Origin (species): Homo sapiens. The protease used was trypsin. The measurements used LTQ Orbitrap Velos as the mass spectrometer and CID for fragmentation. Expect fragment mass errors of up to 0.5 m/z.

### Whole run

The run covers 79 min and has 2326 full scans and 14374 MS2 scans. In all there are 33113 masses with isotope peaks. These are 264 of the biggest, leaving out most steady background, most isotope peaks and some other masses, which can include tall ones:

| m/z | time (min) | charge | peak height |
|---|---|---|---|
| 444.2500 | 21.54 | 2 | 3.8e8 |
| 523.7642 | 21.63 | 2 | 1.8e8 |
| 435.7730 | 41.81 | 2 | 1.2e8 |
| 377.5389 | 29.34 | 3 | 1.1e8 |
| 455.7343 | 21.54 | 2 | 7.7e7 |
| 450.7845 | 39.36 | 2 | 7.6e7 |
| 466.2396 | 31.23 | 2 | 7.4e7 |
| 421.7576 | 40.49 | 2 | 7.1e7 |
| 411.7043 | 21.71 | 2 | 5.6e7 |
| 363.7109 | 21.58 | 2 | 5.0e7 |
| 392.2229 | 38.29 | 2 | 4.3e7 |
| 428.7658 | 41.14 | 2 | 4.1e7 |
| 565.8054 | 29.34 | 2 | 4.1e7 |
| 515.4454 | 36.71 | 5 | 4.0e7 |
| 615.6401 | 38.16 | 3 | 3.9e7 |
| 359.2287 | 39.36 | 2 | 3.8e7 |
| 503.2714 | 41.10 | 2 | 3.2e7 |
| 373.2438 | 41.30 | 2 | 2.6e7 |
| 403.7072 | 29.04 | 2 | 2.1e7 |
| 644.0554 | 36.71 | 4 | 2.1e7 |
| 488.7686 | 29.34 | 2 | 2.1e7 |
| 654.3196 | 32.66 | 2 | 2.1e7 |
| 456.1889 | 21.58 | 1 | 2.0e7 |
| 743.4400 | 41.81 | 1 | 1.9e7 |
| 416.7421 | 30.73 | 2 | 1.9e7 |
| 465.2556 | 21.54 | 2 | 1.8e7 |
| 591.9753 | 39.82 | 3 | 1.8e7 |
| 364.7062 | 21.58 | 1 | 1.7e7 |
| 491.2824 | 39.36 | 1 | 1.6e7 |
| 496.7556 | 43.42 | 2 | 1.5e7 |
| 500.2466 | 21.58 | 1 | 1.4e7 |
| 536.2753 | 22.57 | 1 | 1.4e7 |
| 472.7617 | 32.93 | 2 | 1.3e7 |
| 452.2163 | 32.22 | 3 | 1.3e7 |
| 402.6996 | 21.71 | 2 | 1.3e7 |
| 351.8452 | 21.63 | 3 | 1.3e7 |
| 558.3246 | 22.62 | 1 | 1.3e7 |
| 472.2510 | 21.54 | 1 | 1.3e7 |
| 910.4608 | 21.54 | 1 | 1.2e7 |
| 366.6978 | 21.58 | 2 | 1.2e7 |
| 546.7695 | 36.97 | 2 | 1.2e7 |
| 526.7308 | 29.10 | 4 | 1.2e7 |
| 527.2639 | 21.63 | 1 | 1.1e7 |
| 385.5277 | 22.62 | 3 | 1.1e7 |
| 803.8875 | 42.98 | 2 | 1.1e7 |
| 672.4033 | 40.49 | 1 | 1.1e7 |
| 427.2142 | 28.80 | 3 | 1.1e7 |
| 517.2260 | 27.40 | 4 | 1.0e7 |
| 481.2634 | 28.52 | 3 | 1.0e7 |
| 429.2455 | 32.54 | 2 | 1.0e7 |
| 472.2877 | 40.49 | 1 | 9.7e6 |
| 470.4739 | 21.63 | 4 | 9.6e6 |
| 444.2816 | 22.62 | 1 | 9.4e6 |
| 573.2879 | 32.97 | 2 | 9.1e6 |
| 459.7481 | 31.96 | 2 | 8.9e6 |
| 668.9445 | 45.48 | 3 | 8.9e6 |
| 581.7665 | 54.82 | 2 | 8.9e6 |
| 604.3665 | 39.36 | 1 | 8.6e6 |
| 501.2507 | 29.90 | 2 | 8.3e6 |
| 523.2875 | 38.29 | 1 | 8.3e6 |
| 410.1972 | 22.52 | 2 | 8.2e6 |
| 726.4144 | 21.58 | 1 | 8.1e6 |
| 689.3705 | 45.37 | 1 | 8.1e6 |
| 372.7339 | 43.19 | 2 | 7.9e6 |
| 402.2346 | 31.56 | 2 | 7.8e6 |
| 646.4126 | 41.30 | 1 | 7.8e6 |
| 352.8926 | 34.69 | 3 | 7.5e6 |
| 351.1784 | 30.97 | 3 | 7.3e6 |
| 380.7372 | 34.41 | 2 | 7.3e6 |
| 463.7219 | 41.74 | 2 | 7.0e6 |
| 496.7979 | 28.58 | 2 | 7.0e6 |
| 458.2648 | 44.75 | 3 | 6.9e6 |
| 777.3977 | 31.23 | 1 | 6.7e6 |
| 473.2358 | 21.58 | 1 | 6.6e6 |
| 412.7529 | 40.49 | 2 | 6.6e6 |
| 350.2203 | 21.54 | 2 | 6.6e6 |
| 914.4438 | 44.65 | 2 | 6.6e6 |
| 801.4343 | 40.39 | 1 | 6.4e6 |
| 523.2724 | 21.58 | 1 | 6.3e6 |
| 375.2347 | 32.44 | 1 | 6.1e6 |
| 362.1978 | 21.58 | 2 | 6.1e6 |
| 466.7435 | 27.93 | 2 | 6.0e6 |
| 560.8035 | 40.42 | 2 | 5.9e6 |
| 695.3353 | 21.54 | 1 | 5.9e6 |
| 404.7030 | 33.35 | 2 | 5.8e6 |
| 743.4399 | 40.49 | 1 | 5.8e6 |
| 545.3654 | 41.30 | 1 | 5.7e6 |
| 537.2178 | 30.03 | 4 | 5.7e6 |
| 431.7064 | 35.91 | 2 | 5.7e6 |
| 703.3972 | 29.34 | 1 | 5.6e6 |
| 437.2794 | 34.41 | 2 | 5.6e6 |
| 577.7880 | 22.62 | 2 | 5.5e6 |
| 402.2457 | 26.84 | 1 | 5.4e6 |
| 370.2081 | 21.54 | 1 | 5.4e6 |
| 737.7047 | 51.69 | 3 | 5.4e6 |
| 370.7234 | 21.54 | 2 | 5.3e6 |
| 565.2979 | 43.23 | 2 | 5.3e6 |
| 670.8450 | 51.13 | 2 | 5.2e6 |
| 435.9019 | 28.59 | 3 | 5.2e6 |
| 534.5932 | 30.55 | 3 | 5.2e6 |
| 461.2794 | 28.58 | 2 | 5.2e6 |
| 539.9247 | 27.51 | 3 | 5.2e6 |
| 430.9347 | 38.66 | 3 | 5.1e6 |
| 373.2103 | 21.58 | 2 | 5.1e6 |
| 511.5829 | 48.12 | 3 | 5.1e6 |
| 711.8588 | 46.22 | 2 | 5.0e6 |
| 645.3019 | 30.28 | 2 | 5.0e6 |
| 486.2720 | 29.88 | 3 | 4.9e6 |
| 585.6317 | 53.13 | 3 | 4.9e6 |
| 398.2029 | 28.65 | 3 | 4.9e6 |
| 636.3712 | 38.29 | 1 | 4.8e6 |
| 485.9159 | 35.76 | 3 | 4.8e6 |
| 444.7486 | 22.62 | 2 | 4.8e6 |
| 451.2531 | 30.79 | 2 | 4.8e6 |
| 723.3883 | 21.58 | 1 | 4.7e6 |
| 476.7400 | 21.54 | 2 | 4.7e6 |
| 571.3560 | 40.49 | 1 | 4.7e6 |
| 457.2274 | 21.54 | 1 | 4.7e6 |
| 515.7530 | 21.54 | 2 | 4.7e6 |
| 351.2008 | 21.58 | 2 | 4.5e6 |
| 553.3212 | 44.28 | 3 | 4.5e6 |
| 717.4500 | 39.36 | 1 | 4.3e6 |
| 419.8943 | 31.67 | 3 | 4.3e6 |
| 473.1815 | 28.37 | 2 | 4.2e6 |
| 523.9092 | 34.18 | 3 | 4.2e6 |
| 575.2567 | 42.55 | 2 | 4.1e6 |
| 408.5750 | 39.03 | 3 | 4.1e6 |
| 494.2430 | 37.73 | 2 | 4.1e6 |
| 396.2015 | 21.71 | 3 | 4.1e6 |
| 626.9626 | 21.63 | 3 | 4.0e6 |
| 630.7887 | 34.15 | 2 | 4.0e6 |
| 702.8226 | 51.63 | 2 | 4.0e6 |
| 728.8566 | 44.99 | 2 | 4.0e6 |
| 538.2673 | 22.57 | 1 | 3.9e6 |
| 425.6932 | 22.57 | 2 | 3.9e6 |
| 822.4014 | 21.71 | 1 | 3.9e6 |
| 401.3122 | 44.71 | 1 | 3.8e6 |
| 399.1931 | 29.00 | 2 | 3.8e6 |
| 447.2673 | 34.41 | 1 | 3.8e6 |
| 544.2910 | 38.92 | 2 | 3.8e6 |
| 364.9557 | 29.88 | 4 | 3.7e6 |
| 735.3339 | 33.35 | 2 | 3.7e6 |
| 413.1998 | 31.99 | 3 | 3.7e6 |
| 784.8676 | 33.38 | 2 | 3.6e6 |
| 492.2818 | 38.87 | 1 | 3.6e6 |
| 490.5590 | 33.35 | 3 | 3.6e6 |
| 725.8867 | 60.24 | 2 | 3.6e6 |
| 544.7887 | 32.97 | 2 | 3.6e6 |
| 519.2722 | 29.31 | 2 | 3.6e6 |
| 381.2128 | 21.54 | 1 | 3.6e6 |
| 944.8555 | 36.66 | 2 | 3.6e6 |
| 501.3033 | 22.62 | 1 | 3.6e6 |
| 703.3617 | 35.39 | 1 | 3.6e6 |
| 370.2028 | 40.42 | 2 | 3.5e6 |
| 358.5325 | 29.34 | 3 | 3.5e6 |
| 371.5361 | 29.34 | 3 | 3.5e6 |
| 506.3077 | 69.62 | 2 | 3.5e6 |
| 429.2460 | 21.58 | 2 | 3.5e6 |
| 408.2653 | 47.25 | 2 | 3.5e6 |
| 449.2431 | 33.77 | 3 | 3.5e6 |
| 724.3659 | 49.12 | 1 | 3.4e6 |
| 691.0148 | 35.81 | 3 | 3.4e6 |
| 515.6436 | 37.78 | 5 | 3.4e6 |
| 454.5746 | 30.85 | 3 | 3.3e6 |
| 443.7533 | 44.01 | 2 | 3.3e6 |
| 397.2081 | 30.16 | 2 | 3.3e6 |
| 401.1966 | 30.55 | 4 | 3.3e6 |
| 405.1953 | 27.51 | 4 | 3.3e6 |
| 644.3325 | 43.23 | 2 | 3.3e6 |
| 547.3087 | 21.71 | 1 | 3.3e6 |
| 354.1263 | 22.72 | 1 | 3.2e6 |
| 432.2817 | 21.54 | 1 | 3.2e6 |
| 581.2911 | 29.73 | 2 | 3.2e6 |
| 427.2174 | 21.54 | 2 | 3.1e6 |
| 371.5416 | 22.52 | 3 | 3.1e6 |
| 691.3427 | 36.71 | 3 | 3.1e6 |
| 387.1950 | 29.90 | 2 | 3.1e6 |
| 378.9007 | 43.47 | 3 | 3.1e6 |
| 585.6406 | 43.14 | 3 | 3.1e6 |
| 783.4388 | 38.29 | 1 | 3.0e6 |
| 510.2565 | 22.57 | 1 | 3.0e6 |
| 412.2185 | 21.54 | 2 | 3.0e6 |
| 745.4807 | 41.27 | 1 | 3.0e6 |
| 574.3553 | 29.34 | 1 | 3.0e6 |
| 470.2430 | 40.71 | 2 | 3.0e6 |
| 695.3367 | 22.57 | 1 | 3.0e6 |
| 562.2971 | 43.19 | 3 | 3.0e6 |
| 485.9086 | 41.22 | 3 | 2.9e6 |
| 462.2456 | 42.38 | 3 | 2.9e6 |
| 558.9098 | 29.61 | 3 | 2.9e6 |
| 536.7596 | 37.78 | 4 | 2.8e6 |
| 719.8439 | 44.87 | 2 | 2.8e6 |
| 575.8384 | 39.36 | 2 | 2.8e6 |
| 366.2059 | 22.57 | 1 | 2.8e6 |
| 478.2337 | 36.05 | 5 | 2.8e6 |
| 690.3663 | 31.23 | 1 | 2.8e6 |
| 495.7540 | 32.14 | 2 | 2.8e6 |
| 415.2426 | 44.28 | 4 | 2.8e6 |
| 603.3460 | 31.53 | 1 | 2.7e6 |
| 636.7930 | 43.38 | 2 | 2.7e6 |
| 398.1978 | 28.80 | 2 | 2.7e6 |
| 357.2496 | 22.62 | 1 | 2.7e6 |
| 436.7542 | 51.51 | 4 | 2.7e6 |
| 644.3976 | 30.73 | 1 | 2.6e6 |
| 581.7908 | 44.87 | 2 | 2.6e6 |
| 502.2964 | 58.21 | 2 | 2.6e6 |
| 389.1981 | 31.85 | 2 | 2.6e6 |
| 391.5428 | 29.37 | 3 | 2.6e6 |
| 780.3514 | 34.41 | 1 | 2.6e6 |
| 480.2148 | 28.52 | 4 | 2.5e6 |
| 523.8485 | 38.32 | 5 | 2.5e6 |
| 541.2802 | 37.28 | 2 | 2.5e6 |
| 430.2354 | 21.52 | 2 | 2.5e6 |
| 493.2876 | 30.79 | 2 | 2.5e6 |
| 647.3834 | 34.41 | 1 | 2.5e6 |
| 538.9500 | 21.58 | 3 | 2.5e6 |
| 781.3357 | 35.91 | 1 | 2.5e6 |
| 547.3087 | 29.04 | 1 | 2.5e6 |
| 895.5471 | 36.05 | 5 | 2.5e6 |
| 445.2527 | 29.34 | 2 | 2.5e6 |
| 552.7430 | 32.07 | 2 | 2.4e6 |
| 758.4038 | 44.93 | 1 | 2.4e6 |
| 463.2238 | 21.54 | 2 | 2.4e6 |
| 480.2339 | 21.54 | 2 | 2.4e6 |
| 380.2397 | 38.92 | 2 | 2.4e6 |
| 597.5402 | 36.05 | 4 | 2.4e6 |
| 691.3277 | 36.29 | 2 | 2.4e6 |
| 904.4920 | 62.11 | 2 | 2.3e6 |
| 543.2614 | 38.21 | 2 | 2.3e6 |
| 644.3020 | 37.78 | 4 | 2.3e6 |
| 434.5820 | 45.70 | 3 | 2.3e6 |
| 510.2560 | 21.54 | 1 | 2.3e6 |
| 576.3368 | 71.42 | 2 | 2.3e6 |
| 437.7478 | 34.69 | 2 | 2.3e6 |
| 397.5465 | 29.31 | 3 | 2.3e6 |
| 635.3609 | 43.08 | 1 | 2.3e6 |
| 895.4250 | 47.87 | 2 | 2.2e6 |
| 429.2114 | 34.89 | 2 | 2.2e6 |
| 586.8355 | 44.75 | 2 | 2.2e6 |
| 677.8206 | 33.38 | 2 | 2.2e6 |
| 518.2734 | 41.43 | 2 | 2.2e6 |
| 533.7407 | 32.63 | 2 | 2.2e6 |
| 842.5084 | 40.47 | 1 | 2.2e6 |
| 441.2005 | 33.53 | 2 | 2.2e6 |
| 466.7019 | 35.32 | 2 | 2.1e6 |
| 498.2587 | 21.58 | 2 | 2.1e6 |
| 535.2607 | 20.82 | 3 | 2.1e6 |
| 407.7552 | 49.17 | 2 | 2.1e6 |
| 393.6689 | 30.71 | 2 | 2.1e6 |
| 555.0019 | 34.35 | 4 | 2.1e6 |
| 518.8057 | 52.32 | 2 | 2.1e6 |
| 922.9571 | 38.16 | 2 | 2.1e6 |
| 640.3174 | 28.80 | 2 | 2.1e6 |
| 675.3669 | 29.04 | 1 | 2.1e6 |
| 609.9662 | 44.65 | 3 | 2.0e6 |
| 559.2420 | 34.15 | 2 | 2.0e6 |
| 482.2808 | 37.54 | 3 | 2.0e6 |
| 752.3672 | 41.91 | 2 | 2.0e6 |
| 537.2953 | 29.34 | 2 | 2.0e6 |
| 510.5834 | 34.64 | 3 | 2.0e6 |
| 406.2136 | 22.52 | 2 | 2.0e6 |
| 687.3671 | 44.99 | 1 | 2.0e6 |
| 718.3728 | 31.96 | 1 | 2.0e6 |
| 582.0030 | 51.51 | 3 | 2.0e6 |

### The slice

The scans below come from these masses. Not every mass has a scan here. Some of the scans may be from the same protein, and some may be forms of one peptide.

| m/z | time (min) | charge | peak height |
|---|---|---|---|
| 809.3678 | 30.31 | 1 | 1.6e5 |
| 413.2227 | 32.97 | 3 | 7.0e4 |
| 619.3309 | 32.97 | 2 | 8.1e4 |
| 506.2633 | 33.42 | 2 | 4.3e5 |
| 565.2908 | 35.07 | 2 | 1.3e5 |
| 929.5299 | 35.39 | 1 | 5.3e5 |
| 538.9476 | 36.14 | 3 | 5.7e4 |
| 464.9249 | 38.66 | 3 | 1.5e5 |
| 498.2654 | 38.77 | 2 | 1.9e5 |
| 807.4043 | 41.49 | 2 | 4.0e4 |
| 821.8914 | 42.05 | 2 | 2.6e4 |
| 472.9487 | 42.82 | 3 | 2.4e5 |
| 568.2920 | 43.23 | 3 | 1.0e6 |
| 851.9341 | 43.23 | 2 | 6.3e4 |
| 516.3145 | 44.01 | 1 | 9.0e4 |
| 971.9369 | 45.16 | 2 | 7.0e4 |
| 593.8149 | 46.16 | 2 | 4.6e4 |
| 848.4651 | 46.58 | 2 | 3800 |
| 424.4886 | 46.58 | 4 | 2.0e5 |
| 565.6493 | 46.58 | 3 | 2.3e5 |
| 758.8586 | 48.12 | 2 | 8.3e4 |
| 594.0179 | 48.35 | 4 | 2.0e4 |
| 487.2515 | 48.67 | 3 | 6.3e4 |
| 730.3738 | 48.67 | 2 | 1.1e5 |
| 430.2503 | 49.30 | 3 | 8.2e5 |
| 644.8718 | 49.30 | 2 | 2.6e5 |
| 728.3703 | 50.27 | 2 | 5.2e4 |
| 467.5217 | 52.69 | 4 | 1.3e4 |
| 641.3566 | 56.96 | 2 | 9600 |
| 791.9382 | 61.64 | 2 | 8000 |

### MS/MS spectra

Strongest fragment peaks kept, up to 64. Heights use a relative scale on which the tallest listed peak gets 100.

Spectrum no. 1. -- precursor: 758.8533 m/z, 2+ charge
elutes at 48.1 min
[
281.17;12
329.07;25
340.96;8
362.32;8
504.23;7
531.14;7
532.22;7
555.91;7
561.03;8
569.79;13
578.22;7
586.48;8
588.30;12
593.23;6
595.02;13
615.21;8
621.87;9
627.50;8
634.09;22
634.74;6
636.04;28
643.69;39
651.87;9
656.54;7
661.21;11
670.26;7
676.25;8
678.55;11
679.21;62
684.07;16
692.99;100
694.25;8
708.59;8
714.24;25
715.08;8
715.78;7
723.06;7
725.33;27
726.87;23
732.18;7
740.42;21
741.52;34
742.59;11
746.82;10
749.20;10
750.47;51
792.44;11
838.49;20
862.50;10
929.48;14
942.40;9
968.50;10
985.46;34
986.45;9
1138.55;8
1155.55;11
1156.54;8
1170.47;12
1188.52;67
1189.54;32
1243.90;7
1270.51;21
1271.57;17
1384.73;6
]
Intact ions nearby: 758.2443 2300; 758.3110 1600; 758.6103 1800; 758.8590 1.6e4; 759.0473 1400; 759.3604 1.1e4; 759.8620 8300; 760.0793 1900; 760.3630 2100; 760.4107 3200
Top hit: FVDGLM[Oxidation]IHSGDPVN
Reliability: confident
Source protein: Small ribosomal subunit protein uS3 (RPS3, P23396)
Annotated peaks: b13^2 at 692.99, b11 at 1188.52, b6 at 679.21, b12^2 at 643.69, y9 at 985.46, b11+i at 1189.54, y12^2 at 636.04, y7 at 725.33, y3 at 329.07, y12 at 1270.51, y8 at 838.49, y12+i at 1271.57, b8 at 929.48, b11^2 at 595.02, b11-18 at 1170.47, y6 at 588.30, b6-18 at 661.21, y11 at 1155.55, b7 at 792.44, y9-17 at 968.50, y9+i at 986.45, y11+i at 1156.54, y11-17 at 1138.55, b3 at 362.32, a5 at 504.23, b5 at 532.22, y11^2 at 578.22, b13 at 1384.73

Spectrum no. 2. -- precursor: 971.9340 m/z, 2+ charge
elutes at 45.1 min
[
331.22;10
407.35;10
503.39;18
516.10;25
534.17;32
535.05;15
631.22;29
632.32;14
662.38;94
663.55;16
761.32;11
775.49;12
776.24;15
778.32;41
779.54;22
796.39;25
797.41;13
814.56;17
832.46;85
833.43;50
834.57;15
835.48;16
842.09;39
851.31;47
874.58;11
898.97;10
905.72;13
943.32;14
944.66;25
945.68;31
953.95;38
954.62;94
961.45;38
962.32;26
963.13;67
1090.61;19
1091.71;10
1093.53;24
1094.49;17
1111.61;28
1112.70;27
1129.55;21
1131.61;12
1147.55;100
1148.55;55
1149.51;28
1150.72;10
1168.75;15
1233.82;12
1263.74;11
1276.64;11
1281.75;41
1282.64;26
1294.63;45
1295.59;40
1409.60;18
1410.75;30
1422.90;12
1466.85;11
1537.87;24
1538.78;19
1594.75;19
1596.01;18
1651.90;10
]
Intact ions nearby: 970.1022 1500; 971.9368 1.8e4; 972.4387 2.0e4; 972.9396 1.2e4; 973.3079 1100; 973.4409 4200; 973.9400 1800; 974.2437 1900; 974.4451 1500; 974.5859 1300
Top hit: EIYDQFGEEGLKGGAGGTD
Reliability: confident
Source protein: DnaJ homolog subfamily B member 4 (DNAJB4, Q9UDY4)
Annotated peaks: y13 at 1147.55, y8 at 662.38, y10 at 832.46, p-18^2 at 963.13, y13+i at 1148.55, y10+i at 833.43, y17^2 at 851.31, y14 at 1294.63, b6-18 at 778.32, y14+i at 1295.59, y11 at 961.45, y7 at 534.17, b5-18 at 631.22, b9 at 1111.61, y11+i at 962.32, b6 at 796.39, b9-18 at 1093.53, y13-18 at 1129.55, b15 at 1594.75, y12 at 1090.61, b4-18 at 503.39, b12 at 1409.60, y8+i at 663.55, b7-18 at 835.48, y7+i at 535.05, b6+i at 797.41, y9 at 775.49, b13 at 1466.85, y14-18 at 1276.64, y12+i at 1091.71, b16 at 1651.90, y4-18 at 331.22

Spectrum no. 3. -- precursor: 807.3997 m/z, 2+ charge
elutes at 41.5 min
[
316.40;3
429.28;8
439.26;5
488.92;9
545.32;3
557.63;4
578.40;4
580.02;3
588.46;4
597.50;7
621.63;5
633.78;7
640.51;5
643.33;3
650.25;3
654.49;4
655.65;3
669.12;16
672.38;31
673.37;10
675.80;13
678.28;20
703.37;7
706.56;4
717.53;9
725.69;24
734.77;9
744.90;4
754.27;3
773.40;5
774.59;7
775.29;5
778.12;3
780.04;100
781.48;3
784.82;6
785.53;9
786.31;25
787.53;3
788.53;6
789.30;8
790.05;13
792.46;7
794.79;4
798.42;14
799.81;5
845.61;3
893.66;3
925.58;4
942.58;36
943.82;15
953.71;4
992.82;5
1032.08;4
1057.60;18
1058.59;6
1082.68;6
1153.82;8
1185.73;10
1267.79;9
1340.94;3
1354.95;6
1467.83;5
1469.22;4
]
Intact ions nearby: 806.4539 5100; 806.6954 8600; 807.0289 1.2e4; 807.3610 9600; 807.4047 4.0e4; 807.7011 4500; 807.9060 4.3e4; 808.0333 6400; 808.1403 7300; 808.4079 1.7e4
Top hit: SDILKDPPSEANSIQ
Reliability: confident
Source protein: RING1 and YY1-binding protein (RYBP, Q8N488)
Annotated peaks: y9 at 942.58, b6 at 672.38, b13^2 at 678.28, y10 at 1057.60, b13-18^2 at 669.12, p-18^2 at 798.42, b6+i at 673.37, y11 at 1185.73, b14^2 at 734.77, b12 at 1267.79, b4 at 429.28, b11 at 1153.82, b10 at 1082.68, b13 at 1354.95, y10+i at 1058.59, b14 at 1467.83, y13^2 at 706.56, b6-18 at 654.49, b9 at 953.71, b5 at 557.63, y6-18 at 643.33, b3 at 316.40, y8 at 845.61

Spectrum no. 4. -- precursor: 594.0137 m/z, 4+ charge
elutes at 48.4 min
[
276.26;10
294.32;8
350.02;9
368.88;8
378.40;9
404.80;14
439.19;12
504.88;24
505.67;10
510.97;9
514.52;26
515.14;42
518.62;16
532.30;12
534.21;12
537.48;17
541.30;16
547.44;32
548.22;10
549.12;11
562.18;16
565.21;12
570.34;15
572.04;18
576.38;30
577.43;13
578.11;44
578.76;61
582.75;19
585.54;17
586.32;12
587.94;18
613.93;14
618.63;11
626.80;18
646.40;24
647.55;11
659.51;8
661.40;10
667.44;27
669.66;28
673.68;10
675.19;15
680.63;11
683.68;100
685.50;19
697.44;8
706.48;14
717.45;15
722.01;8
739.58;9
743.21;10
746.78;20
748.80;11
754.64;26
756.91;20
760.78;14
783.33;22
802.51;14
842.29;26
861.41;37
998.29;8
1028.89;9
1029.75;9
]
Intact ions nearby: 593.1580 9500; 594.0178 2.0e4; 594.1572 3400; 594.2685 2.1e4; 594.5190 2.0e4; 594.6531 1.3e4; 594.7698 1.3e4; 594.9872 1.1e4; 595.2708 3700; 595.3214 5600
Top hit: HDKYM[Oxidation]ADMDELFSQVDEKR
Reliability: probable
Other contenders: HDKYMADM[Oxidation]DELFSQVDEKR, unlikely
Source protein: E3 ubiquitin-protein ligase CHIP (STUB1, Q9UNE7)
Annotated peaks (first sequence): y11^2 or b11^2 at 683.68, y7 at 861.41, y4 at 547.44, y5 at 646.40, b12^2 at 756.91, b10^2 at 626.80, b7^2 at 439.19, y5+i at 647.55

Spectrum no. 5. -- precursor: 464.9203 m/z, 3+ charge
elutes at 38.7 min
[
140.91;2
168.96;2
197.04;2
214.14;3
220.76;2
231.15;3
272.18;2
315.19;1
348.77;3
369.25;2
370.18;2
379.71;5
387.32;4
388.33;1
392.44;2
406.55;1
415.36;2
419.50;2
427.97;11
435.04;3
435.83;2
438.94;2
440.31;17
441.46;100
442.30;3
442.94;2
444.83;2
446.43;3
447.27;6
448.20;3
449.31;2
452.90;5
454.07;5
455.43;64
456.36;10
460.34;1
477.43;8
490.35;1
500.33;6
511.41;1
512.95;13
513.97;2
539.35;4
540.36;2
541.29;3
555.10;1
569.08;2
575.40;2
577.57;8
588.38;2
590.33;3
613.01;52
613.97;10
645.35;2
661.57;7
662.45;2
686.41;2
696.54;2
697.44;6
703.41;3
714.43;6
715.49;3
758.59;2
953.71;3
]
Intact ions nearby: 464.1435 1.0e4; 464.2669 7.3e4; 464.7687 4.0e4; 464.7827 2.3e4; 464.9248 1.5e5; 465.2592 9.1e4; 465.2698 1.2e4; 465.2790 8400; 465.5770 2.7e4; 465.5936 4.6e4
Top hit: APAETRLDVPAPR
Reliability: confident
Source protein: Transcription factor E2F6 (E2F6, O75461)
Annotated peaks: y12^3 at 441.46, y11^2 at 613.01, y4 at 440.31, y9^2 at 512.95, b8^2 at 427.97, y10^2 at 577.57, b9^2 at 477.43, y12^2 at 661.57, y5 at 539.35, b9 at 953.71, y4^2 at 220.76

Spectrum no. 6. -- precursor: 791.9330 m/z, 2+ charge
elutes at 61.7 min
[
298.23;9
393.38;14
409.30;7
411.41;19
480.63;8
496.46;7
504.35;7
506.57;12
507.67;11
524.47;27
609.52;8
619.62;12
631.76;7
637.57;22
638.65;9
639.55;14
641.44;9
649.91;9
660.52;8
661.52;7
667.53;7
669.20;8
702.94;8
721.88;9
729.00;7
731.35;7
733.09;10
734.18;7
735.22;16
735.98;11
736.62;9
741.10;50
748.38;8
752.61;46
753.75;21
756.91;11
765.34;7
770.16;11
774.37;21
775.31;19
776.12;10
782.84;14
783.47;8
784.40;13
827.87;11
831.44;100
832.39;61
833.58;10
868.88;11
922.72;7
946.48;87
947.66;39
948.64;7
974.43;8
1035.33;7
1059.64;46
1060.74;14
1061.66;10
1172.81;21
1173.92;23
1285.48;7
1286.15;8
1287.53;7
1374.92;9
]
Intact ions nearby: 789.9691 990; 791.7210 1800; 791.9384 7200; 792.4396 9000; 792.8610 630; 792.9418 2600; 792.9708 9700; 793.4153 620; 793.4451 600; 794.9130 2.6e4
Top hit: LPSLLLDPTEETVR
Reliability: confident
Source protein: Transcription factor E2F6 (E2F6, O75461)
Annotated peaks: y7 at 831.44, y8 at 946.48, y7+i at 832.39, b7 at 752.61, y9 at 1059.64, y8+i at 947.66, b5 at 524.47, b6 at 637.57, y10 at 1172.81, b7+i at 753.75, b4 at 411.41, b4-18 at 393.38, y9+i at 1060.74, b6-18 at 619.62, b5-18 at 506.57, b6+i at 638.65, b3 at 298.23, a6 at 609.52, a9 at 922.72, a5 at 496.46, y4 at 504.35

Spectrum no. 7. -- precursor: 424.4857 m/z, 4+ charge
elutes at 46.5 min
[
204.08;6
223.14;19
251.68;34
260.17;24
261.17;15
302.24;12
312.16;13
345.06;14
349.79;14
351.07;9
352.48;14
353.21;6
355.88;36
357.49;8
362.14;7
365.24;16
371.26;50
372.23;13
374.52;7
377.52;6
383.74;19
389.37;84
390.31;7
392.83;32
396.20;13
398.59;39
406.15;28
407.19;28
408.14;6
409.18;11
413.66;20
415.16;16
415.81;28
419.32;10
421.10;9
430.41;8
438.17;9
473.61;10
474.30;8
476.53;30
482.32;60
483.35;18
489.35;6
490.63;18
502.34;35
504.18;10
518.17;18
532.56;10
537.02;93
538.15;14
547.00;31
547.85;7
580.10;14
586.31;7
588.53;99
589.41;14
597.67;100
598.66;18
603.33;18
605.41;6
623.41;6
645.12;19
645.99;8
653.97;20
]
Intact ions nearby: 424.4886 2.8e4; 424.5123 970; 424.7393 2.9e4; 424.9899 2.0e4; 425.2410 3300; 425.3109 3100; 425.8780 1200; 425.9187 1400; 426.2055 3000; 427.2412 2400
Top hit: SYRSEDKILTIEIK
Reliability: confident
Source protein: DnaJ homolog subfamily B member 4 (DNAJB4, Q9UDY4)
Annotated peaks: b10^2 at 597.67, y9^2 at 537.02, y3 at 389.37, y12^3 at 482.32, b10^3 at 398.59, y4 at 502.34, y4^2 at 251.68, b9^2 at 547.00, y2 at 260.17, b11^2 at 653.97, y11^2 or b11-18^2 at 645.12, a2 at 223.14, y5 at 603.33, b5^2 at 312.16, y3+i at 390.31, y5-17 at 586.31, b3^2 at 204.08, b5 at 623.41

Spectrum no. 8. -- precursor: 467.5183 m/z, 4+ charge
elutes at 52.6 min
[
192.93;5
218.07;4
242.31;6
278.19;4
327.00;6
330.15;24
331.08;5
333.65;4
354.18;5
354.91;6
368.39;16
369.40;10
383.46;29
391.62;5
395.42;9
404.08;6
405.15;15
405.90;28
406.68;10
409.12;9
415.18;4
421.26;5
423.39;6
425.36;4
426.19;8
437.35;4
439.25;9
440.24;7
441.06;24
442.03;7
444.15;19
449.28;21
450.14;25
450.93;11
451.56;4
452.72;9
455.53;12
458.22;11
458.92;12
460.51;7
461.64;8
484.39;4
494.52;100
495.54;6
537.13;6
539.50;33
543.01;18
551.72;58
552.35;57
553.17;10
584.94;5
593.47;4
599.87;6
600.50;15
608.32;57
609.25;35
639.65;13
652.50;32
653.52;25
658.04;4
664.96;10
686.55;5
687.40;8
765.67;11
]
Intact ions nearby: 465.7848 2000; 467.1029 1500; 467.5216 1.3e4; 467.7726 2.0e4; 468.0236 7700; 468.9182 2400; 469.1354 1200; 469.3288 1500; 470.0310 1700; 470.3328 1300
Top hit: KLPSLLLDPTEETVRR
Reliability: confident
Source protein: Transcription factor E2F6 (E2F6, O75461)
Annotated peaks: y8^2 at 494.52, y9^2 at 551.72, y10^2 at 608.32, b5 at 539.50, b6 at 652.50, b7^2 at 383.46, b8^2 at 441.06, y8^3 at 330.15, y14^3 or y9-18^2 at 543.01, b7 at 765.67, y11^2 at 664.96, y6^2 at 395.42, b2 at 242.31

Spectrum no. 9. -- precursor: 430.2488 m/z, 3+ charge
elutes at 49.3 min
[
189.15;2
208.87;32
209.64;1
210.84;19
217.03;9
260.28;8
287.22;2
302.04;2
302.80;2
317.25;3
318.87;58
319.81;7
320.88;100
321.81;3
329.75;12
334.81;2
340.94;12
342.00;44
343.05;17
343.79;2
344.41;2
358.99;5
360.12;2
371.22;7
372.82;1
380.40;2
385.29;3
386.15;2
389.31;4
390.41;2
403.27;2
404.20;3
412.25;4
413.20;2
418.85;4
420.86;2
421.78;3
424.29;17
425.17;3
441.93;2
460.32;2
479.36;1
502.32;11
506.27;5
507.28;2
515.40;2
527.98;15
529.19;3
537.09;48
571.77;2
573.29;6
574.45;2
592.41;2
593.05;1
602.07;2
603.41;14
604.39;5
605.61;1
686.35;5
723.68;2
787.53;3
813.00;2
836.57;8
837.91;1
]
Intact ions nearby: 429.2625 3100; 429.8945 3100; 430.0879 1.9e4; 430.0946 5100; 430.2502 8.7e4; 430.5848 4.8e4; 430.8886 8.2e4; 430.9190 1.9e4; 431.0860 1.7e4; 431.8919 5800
Relative to scan 7, this peptide measures about 406.19 Da lighter. The peaks in common include that scan's y2, y3, y4, y5 and y9^2. Shifted by that mass, divided by the ion's charge: that scan's b5 to 217.03 (b2 here), b9^2 to 343.79 (b6^2 here).
Top hit: SEDKILTIEIK
Reliability: confident
Source protein: DnaJ homolog subfamily B member 4 (DNAJB4, Q9UDY4)
Annotated peaks: y9^2 at 537.09, p-18^3 at 424.29, y9-18^2 at 527.98, y5 at 603.41, y4 at 502.32, b2 at 217.03, y2 at 260.28, y3-18 at 371.22, b5 at 573.29, b6 at 686.35, y5+i at 604.39, b9-18^2 at 506.27, y3 at 389.31, b7 at 787.53, b4 at 460.32, a2 at 189.15, b6^2 at 343.79, b5+i at 574.45

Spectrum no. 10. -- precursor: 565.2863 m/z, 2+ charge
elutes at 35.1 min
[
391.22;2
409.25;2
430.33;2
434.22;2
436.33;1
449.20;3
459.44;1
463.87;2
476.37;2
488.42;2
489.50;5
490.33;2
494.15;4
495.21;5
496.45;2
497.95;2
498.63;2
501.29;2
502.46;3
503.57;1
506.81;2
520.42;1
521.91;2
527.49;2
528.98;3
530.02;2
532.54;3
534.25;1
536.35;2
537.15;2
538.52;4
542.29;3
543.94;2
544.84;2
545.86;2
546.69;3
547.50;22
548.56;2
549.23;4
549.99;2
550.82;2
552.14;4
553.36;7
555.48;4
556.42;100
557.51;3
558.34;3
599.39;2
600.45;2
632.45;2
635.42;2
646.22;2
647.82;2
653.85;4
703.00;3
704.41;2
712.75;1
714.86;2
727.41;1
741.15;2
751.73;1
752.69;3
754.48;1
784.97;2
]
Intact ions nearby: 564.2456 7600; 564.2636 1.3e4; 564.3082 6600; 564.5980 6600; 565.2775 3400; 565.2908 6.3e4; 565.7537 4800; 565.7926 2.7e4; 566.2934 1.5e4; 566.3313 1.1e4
Top hit: unknown

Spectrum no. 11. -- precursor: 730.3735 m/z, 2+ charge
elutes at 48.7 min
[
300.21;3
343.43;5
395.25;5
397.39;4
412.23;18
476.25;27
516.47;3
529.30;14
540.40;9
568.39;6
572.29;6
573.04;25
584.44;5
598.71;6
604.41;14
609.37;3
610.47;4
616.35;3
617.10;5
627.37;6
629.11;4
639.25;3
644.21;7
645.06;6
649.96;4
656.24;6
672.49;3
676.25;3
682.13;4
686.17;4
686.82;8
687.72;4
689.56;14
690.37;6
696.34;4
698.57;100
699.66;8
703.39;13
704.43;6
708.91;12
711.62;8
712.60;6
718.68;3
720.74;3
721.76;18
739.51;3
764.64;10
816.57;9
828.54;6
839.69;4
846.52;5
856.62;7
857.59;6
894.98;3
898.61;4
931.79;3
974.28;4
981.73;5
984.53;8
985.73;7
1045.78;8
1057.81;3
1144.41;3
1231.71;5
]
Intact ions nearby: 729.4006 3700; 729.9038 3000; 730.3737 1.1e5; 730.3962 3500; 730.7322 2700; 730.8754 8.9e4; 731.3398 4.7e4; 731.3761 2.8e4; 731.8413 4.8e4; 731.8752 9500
Top hit: PMSVNDIVKPGM[Oxidation]R
Reliability: probable
Other contenders: PMSVNDIVKP[Oxidation]GMR, unlikely
Source protein: DnaJ homolog subfamily B member 4 (DNAJB4, Q9UDY4)
Annotated peaks (first sequence): y4 at 476.25, y10^2 at 573.04, p-18^2 at 721.76, y5 at 604.41, b5 at 529.30, y6 at 703.39, y7 at 816.57, b9 at 984.53, b8 at 856.62, y6+i at 704.43, b6-17 at 627.37, y11 at 1231.71, b4-18 at 397.39

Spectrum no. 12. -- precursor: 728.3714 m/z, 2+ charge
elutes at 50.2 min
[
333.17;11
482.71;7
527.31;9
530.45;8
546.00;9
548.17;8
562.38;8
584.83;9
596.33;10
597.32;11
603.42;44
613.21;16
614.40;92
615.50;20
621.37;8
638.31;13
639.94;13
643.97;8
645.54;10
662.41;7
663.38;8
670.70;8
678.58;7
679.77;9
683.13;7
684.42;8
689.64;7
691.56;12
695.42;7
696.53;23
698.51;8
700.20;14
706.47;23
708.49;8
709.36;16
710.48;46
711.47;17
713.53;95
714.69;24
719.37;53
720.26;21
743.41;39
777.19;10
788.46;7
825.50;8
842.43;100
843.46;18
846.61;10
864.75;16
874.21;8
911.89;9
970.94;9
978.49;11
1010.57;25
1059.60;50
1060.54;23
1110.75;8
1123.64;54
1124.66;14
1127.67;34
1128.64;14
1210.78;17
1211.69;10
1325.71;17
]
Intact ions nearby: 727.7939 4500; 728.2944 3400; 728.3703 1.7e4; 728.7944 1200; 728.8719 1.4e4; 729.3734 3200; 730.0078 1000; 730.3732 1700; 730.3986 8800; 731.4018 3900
Top hit: VTQPTGEEPALSNL
Reliability: confident
Source protein: Polycomb group RING finger protein 1 (PCGF1, Q9BSM1)
Annotated peaks: b8 at 842.43, b7 at 713.53, y6 at 614.40, b11 at 1123.64, p-18^2 at 719.37, y7 at 743.41, y11 at 1127.67, b10 at 1010.57, b7+i at 714.69, y6+i at 615.50, b8+i at 843.46, b12 at 1210.78, b11+i at 1124.66, y11+i at 1128.64, y3 at 333.17, b12+i at 1211.69, y6-18 at 596.33, b5 at 527.31, b8-17 at 825.50, y11-17 at 1110.75, b7-18 at 695.42

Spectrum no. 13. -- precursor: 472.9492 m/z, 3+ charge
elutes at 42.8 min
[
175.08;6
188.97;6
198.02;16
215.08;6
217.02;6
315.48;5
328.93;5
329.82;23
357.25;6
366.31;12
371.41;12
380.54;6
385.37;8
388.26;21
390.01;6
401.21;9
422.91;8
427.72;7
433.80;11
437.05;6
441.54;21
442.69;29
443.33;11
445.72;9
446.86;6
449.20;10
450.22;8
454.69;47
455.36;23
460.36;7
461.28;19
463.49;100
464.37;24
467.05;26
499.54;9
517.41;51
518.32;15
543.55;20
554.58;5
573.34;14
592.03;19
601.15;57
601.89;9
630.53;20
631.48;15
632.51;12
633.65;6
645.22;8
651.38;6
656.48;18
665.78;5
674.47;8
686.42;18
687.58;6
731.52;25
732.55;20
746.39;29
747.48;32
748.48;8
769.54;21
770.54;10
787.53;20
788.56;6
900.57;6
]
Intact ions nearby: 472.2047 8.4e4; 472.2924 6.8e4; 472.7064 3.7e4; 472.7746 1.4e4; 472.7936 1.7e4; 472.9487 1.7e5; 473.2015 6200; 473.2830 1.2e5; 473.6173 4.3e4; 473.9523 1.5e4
Compared with scan 9, the neutral mass is about 128.10 Da heavier. Shared peaks include that scan's b2, b4, b5, b6 and b7. Shifted by that mass, divided by the ion's charge: scan 9's y2 to 388.26 (y3 here), y3 to 517.41 (y4 here), y4 to 630.53 (y5 here), y5 to 731.52 (y6 here), y9^2 to 601.15 (y10^2 here).
Top hit: SEDKILTIEIKK
Reliability: confident
Source protein: DnaJ homolog subfamily B member 4 (DNAJB4, Q9UDY4)
Annotated peaks: y10^2 at 601.15, y4 at 517.41, p-18^3 at 467.05, y6 at 731.52, y3 at 388.26, y5 at 630.53, b7 at 787.53, y9^2 at 543.55, b6 at 686.42, y4+i at 518.32, b5 at 573.34, y6^2 at 366.31, y7^2 at 422.91, b7-18^2 at 385.37, b4 at 460.36, b2 at 217.02, b8 at 900.57, b6+i at 687.58, b7+i at 788.56

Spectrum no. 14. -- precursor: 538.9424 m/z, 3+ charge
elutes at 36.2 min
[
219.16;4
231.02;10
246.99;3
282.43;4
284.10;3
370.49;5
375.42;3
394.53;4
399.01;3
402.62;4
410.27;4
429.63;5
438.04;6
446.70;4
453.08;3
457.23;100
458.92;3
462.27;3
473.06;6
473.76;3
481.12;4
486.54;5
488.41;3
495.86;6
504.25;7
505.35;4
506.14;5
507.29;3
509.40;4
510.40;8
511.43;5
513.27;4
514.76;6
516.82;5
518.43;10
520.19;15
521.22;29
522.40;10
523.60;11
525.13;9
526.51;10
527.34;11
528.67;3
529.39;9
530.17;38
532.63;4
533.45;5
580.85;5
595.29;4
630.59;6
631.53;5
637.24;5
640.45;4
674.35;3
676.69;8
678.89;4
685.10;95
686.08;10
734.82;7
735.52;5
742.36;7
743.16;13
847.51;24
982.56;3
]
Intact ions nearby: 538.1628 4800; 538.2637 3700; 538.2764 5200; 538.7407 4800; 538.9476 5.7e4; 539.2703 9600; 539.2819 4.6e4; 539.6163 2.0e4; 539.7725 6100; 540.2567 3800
Top hit: MDPLRNEEEVRVK
Reliability: probable
Source protein: Polycomb group RING finger protein 1 (PCGF1, Q9BSM1)
Annotated peaks: y11^2 at 685.10, b12^2 at 734.82, a2 at 219.16, b5-18 at 595.29, b2 at 246.99

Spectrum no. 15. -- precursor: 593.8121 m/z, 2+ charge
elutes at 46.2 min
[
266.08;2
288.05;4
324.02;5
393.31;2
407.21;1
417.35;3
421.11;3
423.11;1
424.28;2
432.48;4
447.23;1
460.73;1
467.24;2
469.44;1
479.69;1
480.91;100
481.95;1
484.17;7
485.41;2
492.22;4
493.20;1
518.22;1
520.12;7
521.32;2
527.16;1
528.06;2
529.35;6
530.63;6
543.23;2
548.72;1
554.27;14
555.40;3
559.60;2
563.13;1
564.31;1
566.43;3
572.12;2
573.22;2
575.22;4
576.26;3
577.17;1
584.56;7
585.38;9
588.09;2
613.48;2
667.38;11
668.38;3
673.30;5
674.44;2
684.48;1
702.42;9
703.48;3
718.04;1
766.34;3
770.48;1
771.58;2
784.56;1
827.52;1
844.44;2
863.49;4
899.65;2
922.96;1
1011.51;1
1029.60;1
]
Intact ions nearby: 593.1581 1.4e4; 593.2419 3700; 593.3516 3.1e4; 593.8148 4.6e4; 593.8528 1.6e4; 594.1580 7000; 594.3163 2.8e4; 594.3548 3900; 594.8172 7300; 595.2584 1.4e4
Top hit: [Gln->pyro-Glu]-QDPPVIHELR
Reliability: confident
Source protein: DnaJ homolog subfamily B member 4 (DNAJB4, Q9UDY4)
Annotated peaks: y8^2 at 480.91, y4 at 554.27, y5 at 667.38, b5 at 520.12, b3 at 324.02, y7 at 863.49, y2 at 288.05, a5 at 492.22, y4+i at 555.40, y6 at 766.34, b4 at 421.11, y5+i at 668.38, b5+i at 521.32

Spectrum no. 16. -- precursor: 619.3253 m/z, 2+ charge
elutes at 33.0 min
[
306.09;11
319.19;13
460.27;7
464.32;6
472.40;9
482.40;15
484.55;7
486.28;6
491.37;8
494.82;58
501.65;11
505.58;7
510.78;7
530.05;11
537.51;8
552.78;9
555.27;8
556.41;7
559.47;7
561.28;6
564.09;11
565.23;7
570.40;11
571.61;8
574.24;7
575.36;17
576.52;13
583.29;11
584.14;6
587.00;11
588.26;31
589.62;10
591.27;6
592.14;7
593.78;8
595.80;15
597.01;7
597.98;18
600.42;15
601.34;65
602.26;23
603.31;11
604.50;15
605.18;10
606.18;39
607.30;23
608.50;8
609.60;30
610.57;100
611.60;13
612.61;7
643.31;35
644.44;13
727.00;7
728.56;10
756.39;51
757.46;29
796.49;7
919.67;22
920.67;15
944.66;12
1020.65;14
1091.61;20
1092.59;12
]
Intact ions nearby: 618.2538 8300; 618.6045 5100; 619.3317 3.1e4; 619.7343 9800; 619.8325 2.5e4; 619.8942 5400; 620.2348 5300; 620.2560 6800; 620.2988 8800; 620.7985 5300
Top hit: RDGSNIIYTAK
Reliability: confident
Source protein: DnaJ homolog subfamily B member 4 (DNAJB4, Q9UDY4)
Annotated peaks: p-18^2 at 610.57, b7 at 756.39, b6 at 643.31, b7+i at 757.46, b8 at 919.67, b10 at 1091.61, y4 at 482.40, b8+i at 920.67, b9 at 1020.65, b6+i at 644.44, y3 at 319.19, b10+i at 1092.59, y4-18 at 464.32

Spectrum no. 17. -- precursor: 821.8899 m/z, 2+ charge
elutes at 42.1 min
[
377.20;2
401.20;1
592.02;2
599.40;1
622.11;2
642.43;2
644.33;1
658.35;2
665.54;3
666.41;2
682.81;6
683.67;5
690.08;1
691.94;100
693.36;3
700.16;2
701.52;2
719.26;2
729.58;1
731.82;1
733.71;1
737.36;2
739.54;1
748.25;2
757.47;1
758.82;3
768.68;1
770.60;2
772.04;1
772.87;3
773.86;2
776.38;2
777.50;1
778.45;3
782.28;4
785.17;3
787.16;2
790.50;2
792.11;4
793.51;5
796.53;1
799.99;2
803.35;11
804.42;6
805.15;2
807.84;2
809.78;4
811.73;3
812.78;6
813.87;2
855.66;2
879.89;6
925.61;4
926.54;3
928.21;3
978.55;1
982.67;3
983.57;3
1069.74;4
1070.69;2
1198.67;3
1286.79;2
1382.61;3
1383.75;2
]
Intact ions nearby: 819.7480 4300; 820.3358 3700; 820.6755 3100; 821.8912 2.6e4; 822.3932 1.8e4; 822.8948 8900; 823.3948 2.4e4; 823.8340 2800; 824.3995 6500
Top hit: FLPSESGPYGYSNPK
Reliability: confident
Source protein: Transcription factor Jun (JUN, P05412)
Annotated peaks: y13^2 at 691.94, y10 at 1069.74, y8 at 925.61, y6 at 665.54, y9 at 982.67, y10+i at 1070.69, y6+i at 666.41

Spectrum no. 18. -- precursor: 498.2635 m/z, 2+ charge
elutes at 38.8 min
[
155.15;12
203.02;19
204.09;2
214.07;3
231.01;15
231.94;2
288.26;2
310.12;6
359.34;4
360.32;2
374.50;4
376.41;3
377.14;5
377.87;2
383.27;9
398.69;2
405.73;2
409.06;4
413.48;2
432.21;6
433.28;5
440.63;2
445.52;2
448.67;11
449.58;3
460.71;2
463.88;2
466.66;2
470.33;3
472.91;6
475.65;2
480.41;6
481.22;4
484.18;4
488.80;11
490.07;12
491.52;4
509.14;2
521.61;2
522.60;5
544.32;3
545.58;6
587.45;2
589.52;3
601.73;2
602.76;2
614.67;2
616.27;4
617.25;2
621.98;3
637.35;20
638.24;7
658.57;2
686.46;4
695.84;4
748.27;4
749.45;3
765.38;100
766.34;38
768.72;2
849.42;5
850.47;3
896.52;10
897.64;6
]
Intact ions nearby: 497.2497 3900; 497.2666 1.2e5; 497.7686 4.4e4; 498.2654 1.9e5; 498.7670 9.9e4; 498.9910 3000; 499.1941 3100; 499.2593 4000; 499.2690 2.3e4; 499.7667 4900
Top hit: VMQDIVYK
Reliability: confident
Source protein: Polycomb group RING finger protein 1 (PCGF1, Q9BSM1)
Annotated peaks: y6 at 765.38, y6+i at 766.34, y5 at 637.35, a2 at 203.02, b2 at 231.01, p-17^2 at 490.07, y7^2 at 448.67, y7 at 896.52, y6^2 at 383.27, y5+i at 638.24, y2 at 310.12, y7+i at 897.64, b7 at 849.42, b6 at 686.46, b3 at 359.34, y6-17 at 748.27, b7+i at 850.47

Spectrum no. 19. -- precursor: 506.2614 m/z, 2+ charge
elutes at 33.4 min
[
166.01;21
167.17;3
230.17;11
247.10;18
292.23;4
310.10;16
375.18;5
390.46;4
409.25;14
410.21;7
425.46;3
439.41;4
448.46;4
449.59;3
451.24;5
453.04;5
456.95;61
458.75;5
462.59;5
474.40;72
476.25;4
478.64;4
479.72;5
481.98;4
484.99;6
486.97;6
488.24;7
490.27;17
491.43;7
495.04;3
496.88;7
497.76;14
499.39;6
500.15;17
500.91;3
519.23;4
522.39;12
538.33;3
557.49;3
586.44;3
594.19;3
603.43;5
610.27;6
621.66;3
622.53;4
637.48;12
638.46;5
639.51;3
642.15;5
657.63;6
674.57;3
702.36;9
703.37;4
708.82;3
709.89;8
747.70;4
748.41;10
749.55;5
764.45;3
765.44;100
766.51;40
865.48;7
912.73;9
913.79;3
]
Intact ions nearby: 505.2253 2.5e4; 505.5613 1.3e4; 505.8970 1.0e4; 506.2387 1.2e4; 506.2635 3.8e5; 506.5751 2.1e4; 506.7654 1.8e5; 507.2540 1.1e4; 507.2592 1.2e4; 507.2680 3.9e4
Relative to scan 18, the neutral mass is about 16.00 Da heavier. Recurring here: scan 18's y2, y5 and y6. Shifted by that mass, divided by the ion's charge: that scan's b2 to 247.10, b3 to 375.18, b6 to 702.36, b7 to 865.48, y7^2 to 456.95.
Top hit: VM[Oxidation]QDIVYK
Reliability: confident
Source protein: Polycomb group RING finger protein 1 (PCGF1, Q9BSM1)
Annotated peaks: y6 at 765.44, y7^2 at 456.95, y6+i at 766.51, b2 at 247.10, b4 at 490.27, y2 at 310.10, y3 at 409.25, y5 at 637.48, y4 at 522.39, b2-17 at 230.17, y6-17 at 748.41, b6 at 702.36, b7 at 865.48, b4+i at 491.43, y6-17+i at 749.55, b5 at 603.43, y5+i at 638.46, b3 at 375.18, y2-18 at 292.23, b6+i at 703.37

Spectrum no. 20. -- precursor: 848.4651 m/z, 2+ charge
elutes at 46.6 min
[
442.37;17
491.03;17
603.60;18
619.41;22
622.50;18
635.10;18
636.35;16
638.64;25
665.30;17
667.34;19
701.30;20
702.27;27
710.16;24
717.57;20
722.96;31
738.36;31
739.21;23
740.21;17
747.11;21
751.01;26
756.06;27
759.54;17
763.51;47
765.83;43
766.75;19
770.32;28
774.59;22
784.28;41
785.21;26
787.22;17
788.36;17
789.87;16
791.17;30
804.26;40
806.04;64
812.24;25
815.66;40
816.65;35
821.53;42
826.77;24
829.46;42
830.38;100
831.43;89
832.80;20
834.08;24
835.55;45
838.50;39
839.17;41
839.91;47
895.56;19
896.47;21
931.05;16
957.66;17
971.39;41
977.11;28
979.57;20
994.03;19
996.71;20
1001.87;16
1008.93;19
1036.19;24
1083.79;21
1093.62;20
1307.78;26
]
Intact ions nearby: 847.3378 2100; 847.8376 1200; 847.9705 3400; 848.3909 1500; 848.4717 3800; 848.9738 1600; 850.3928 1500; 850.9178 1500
Top hit: SYRSEDKILTIEIK selected as M+1
Reliability: confident
Source protein: DnaJ homolog subfamily B member 4 (DNAJB4, Q9UDY4)
Annotated peaks: p-17^2 at 839.91, y7 at 829.46, p-18^2 at 839.17, y12^2 at 722.96, b6 at 738.36, b8 at 979.57, y5 at 603.60, y8 at 957.66

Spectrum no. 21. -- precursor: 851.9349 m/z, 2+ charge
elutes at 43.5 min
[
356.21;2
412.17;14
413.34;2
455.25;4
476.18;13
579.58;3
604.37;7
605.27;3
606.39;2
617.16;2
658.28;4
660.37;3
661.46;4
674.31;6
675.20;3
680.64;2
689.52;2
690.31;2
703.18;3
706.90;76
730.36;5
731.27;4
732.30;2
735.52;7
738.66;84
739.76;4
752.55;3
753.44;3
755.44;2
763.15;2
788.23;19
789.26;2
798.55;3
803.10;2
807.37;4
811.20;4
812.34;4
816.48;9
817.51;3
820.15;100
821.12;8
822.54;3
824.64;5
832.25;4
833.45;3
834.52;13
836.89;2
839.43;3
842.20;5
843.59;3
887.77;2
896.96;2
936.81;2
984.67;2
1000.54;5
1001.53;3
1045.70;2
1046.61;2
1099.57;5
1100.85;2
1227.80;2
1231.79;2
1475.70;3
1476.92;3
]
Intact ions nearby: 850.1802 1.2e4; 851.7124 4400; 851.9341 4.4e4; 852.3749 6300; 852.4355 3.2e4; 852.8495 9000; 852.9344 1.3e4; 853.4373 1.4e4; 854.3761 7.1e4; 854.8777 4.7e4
Compared with scan 11, this peptide measures about 243.12 Da heavier. Recurring here: that scan's y4, y5, y7 and y11. Shifted by that mass: that scan's b8 to 1099.57 (b10 here), b9 to 1227.80 (b11 here).
Top hit: NIPM[Oxidation]SVNDIVKPGM[Oxidation]R
Reliability: probable
Source protein: DnaJ homolog subfamily B member 4 (DNAJB4, Q9UDY4)
Annotated peaks: y13^2 at 738.66, y4 at 476.18, y7 at 816.48, y5 at 604.37, b10 at 1099.57, b9 at 1000.54, b4-17 at 455.25, b6 at 658.28, y5+i at 605.27, y7+i at 817.51, y13 at 1475.70, b9+i at 1001.53, y11 at 1231.79, y9 at 1045.70, b11 at 1227.80, b7-17 at 755.44

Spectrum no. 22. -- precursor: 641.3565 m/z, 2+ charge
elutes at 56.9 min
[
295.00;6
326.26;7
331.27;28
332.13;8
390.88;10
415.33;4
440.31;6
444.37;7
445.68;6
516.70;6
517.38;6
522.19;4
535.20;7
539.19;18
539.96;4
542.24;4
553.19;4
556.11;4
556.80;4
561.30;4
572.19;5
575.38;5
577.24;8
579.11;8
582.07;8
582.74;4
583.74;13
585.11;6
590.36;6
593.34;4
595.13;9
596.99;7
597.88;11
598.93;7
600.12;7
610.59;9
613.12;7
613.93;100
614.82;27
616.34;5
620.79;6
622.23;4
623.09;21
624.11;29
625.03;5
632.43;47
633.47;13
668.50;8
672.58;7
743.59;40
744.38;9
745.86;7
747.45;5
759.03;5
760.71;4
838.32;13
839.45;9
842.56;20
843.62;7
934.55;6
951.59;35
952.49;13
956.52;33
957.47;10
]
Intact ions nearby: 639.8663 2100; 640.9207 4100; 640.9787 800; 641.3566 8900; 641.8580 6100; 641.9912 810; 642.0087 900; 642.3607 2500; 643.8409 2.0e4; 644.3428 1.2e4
Top hit: DPINVEGLLPSK
Reliability: confident
Source protein: Transcription factor E2F6 (E2F6, O75461)
Annotated peaks: p-18^2 at 632.43, y7 at 743.59, b9 at 951.59, y9 at 956.52, y3 at 331.27, y8 at 842.56, b5 at 539.19, b9+i at 952.49, b8 at 838.32, y9+i at 957.47, b8+i at 839.45, b6 at 668.50, y8+i at 843.62, b3 at 326.26, y4 at 444.37, b9-17 at 934.55, b4 at 440.31, b5-17 at 522.19

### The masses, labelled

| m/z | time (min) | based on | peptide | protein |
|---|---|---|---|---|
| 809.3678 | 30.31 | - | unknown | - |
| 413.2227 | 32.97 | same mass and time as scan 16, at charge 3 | RDGSNIIYTAK | DNAJB4 |
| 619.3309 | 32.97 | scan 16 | RDGSNIIYTAK | DNAJB4 |
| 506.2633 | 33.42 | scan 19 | VM[Oxidation]QDIVYK | PCGF1 |
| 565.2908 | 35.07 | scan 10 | unknown | - |
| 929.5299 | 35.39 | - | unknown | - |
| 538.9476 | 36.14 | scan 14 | MDPLRNEEEVRVK | PCGF1 |
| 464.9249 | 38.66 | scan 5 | APAETRLDVPAPR | E2F6 |
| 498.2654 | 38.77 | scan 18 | VMQDIVYK | PCGF1 |
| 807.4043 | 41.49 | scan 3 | SDILKDPPSEANSIQ | RYBP |
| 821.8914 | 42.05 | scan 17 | FLPSESGPYGYSNPK | JUN |
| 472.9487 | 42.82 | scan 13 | SEDKILTIEIKK | DNAJB4 |
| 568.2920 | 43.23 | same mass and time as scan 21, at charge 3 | NIPM[Oxidation]SVNDIVKPGM[Oxidation]R | DNAJB4 |
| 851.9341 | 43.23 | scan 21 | NIPM[Oxidation]SVNDIVKPGM[Oxidation]R | DNAJB4 |
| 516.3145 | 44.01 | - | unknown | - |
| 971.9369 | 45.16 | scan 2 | EIYDQFGEEGLKGGAGGTD | DNAJB4 |
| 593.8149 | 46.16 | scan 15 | [Gln->pyro-Glu]-QDPPVIHELR | DNAJB4 |
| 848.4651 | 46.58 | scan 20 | SYRSEDKILTIEIK selected as M+1 | DNAJB4 |
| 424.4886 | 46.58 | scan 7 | SYRSEDKILTIEIK | DNAJB4 |
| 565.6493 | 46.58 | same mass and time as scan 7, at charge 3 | SYRSEDKILTIEIK | DNAJB4 |
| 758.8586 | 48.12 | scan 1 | FVDGLM[Oxidation]IHSGDPVN | RPS3 |
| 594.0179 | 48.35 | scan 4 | HDKYM[Oxidation]ADMDELFSQVDEKR (site uncertain) | STUB1 |
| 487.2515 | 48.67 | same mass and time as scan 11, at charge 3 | PMSVNDIVKPGM[Oxidation]R (site uncertain) | DNAJB4 |
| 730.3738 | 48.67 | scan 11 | PMSVNDIVKPGM[Oxidation]R (site uncertain) | DNAJB4 |
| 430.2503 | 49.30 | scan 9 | SEDKILTIEIK | DNAJB4 |
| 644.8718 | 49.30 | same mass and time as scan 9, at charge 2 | SEDKILTIEIK | DNAJB4 |
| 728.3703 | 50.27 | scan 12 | VTQPTGEEPALSNL | PCGF1 |
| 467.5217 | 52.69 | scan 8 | KLPSLLLDPTEETVRR | E2F6 |
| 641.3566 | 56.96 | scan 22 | DPINVEGLLPSK | E2F6 |
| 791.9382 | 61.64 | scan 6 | LPSLLLDPTEETVR | E2F6 |

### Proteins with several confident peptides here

- Scans 2, 7, 9, 11, 13, 15, 16, 20 and 21: 8 peptides of DnaJ homolog subfamily B member 4 (DNAJB4, Q9UDY4). These scans cover residues 62-80, 156-165, 192-206, 245-255 and 276-290 of its 337 residues.
- Scans 5, 6, 8 and 22: 4 peptides of Transcription factor E2F6 (E2F6, O75461). These scans cover residues 9-24, 28-39 and 204-216 of its 281 residues.
- Scans 12, 14, 18 and 19: 3 peptides of Polycomb group RING finger protein 1 (PCGF1, Q9BSM1). These scans cover residues 25-37, 103-110 and 135-148 of its 259 residues.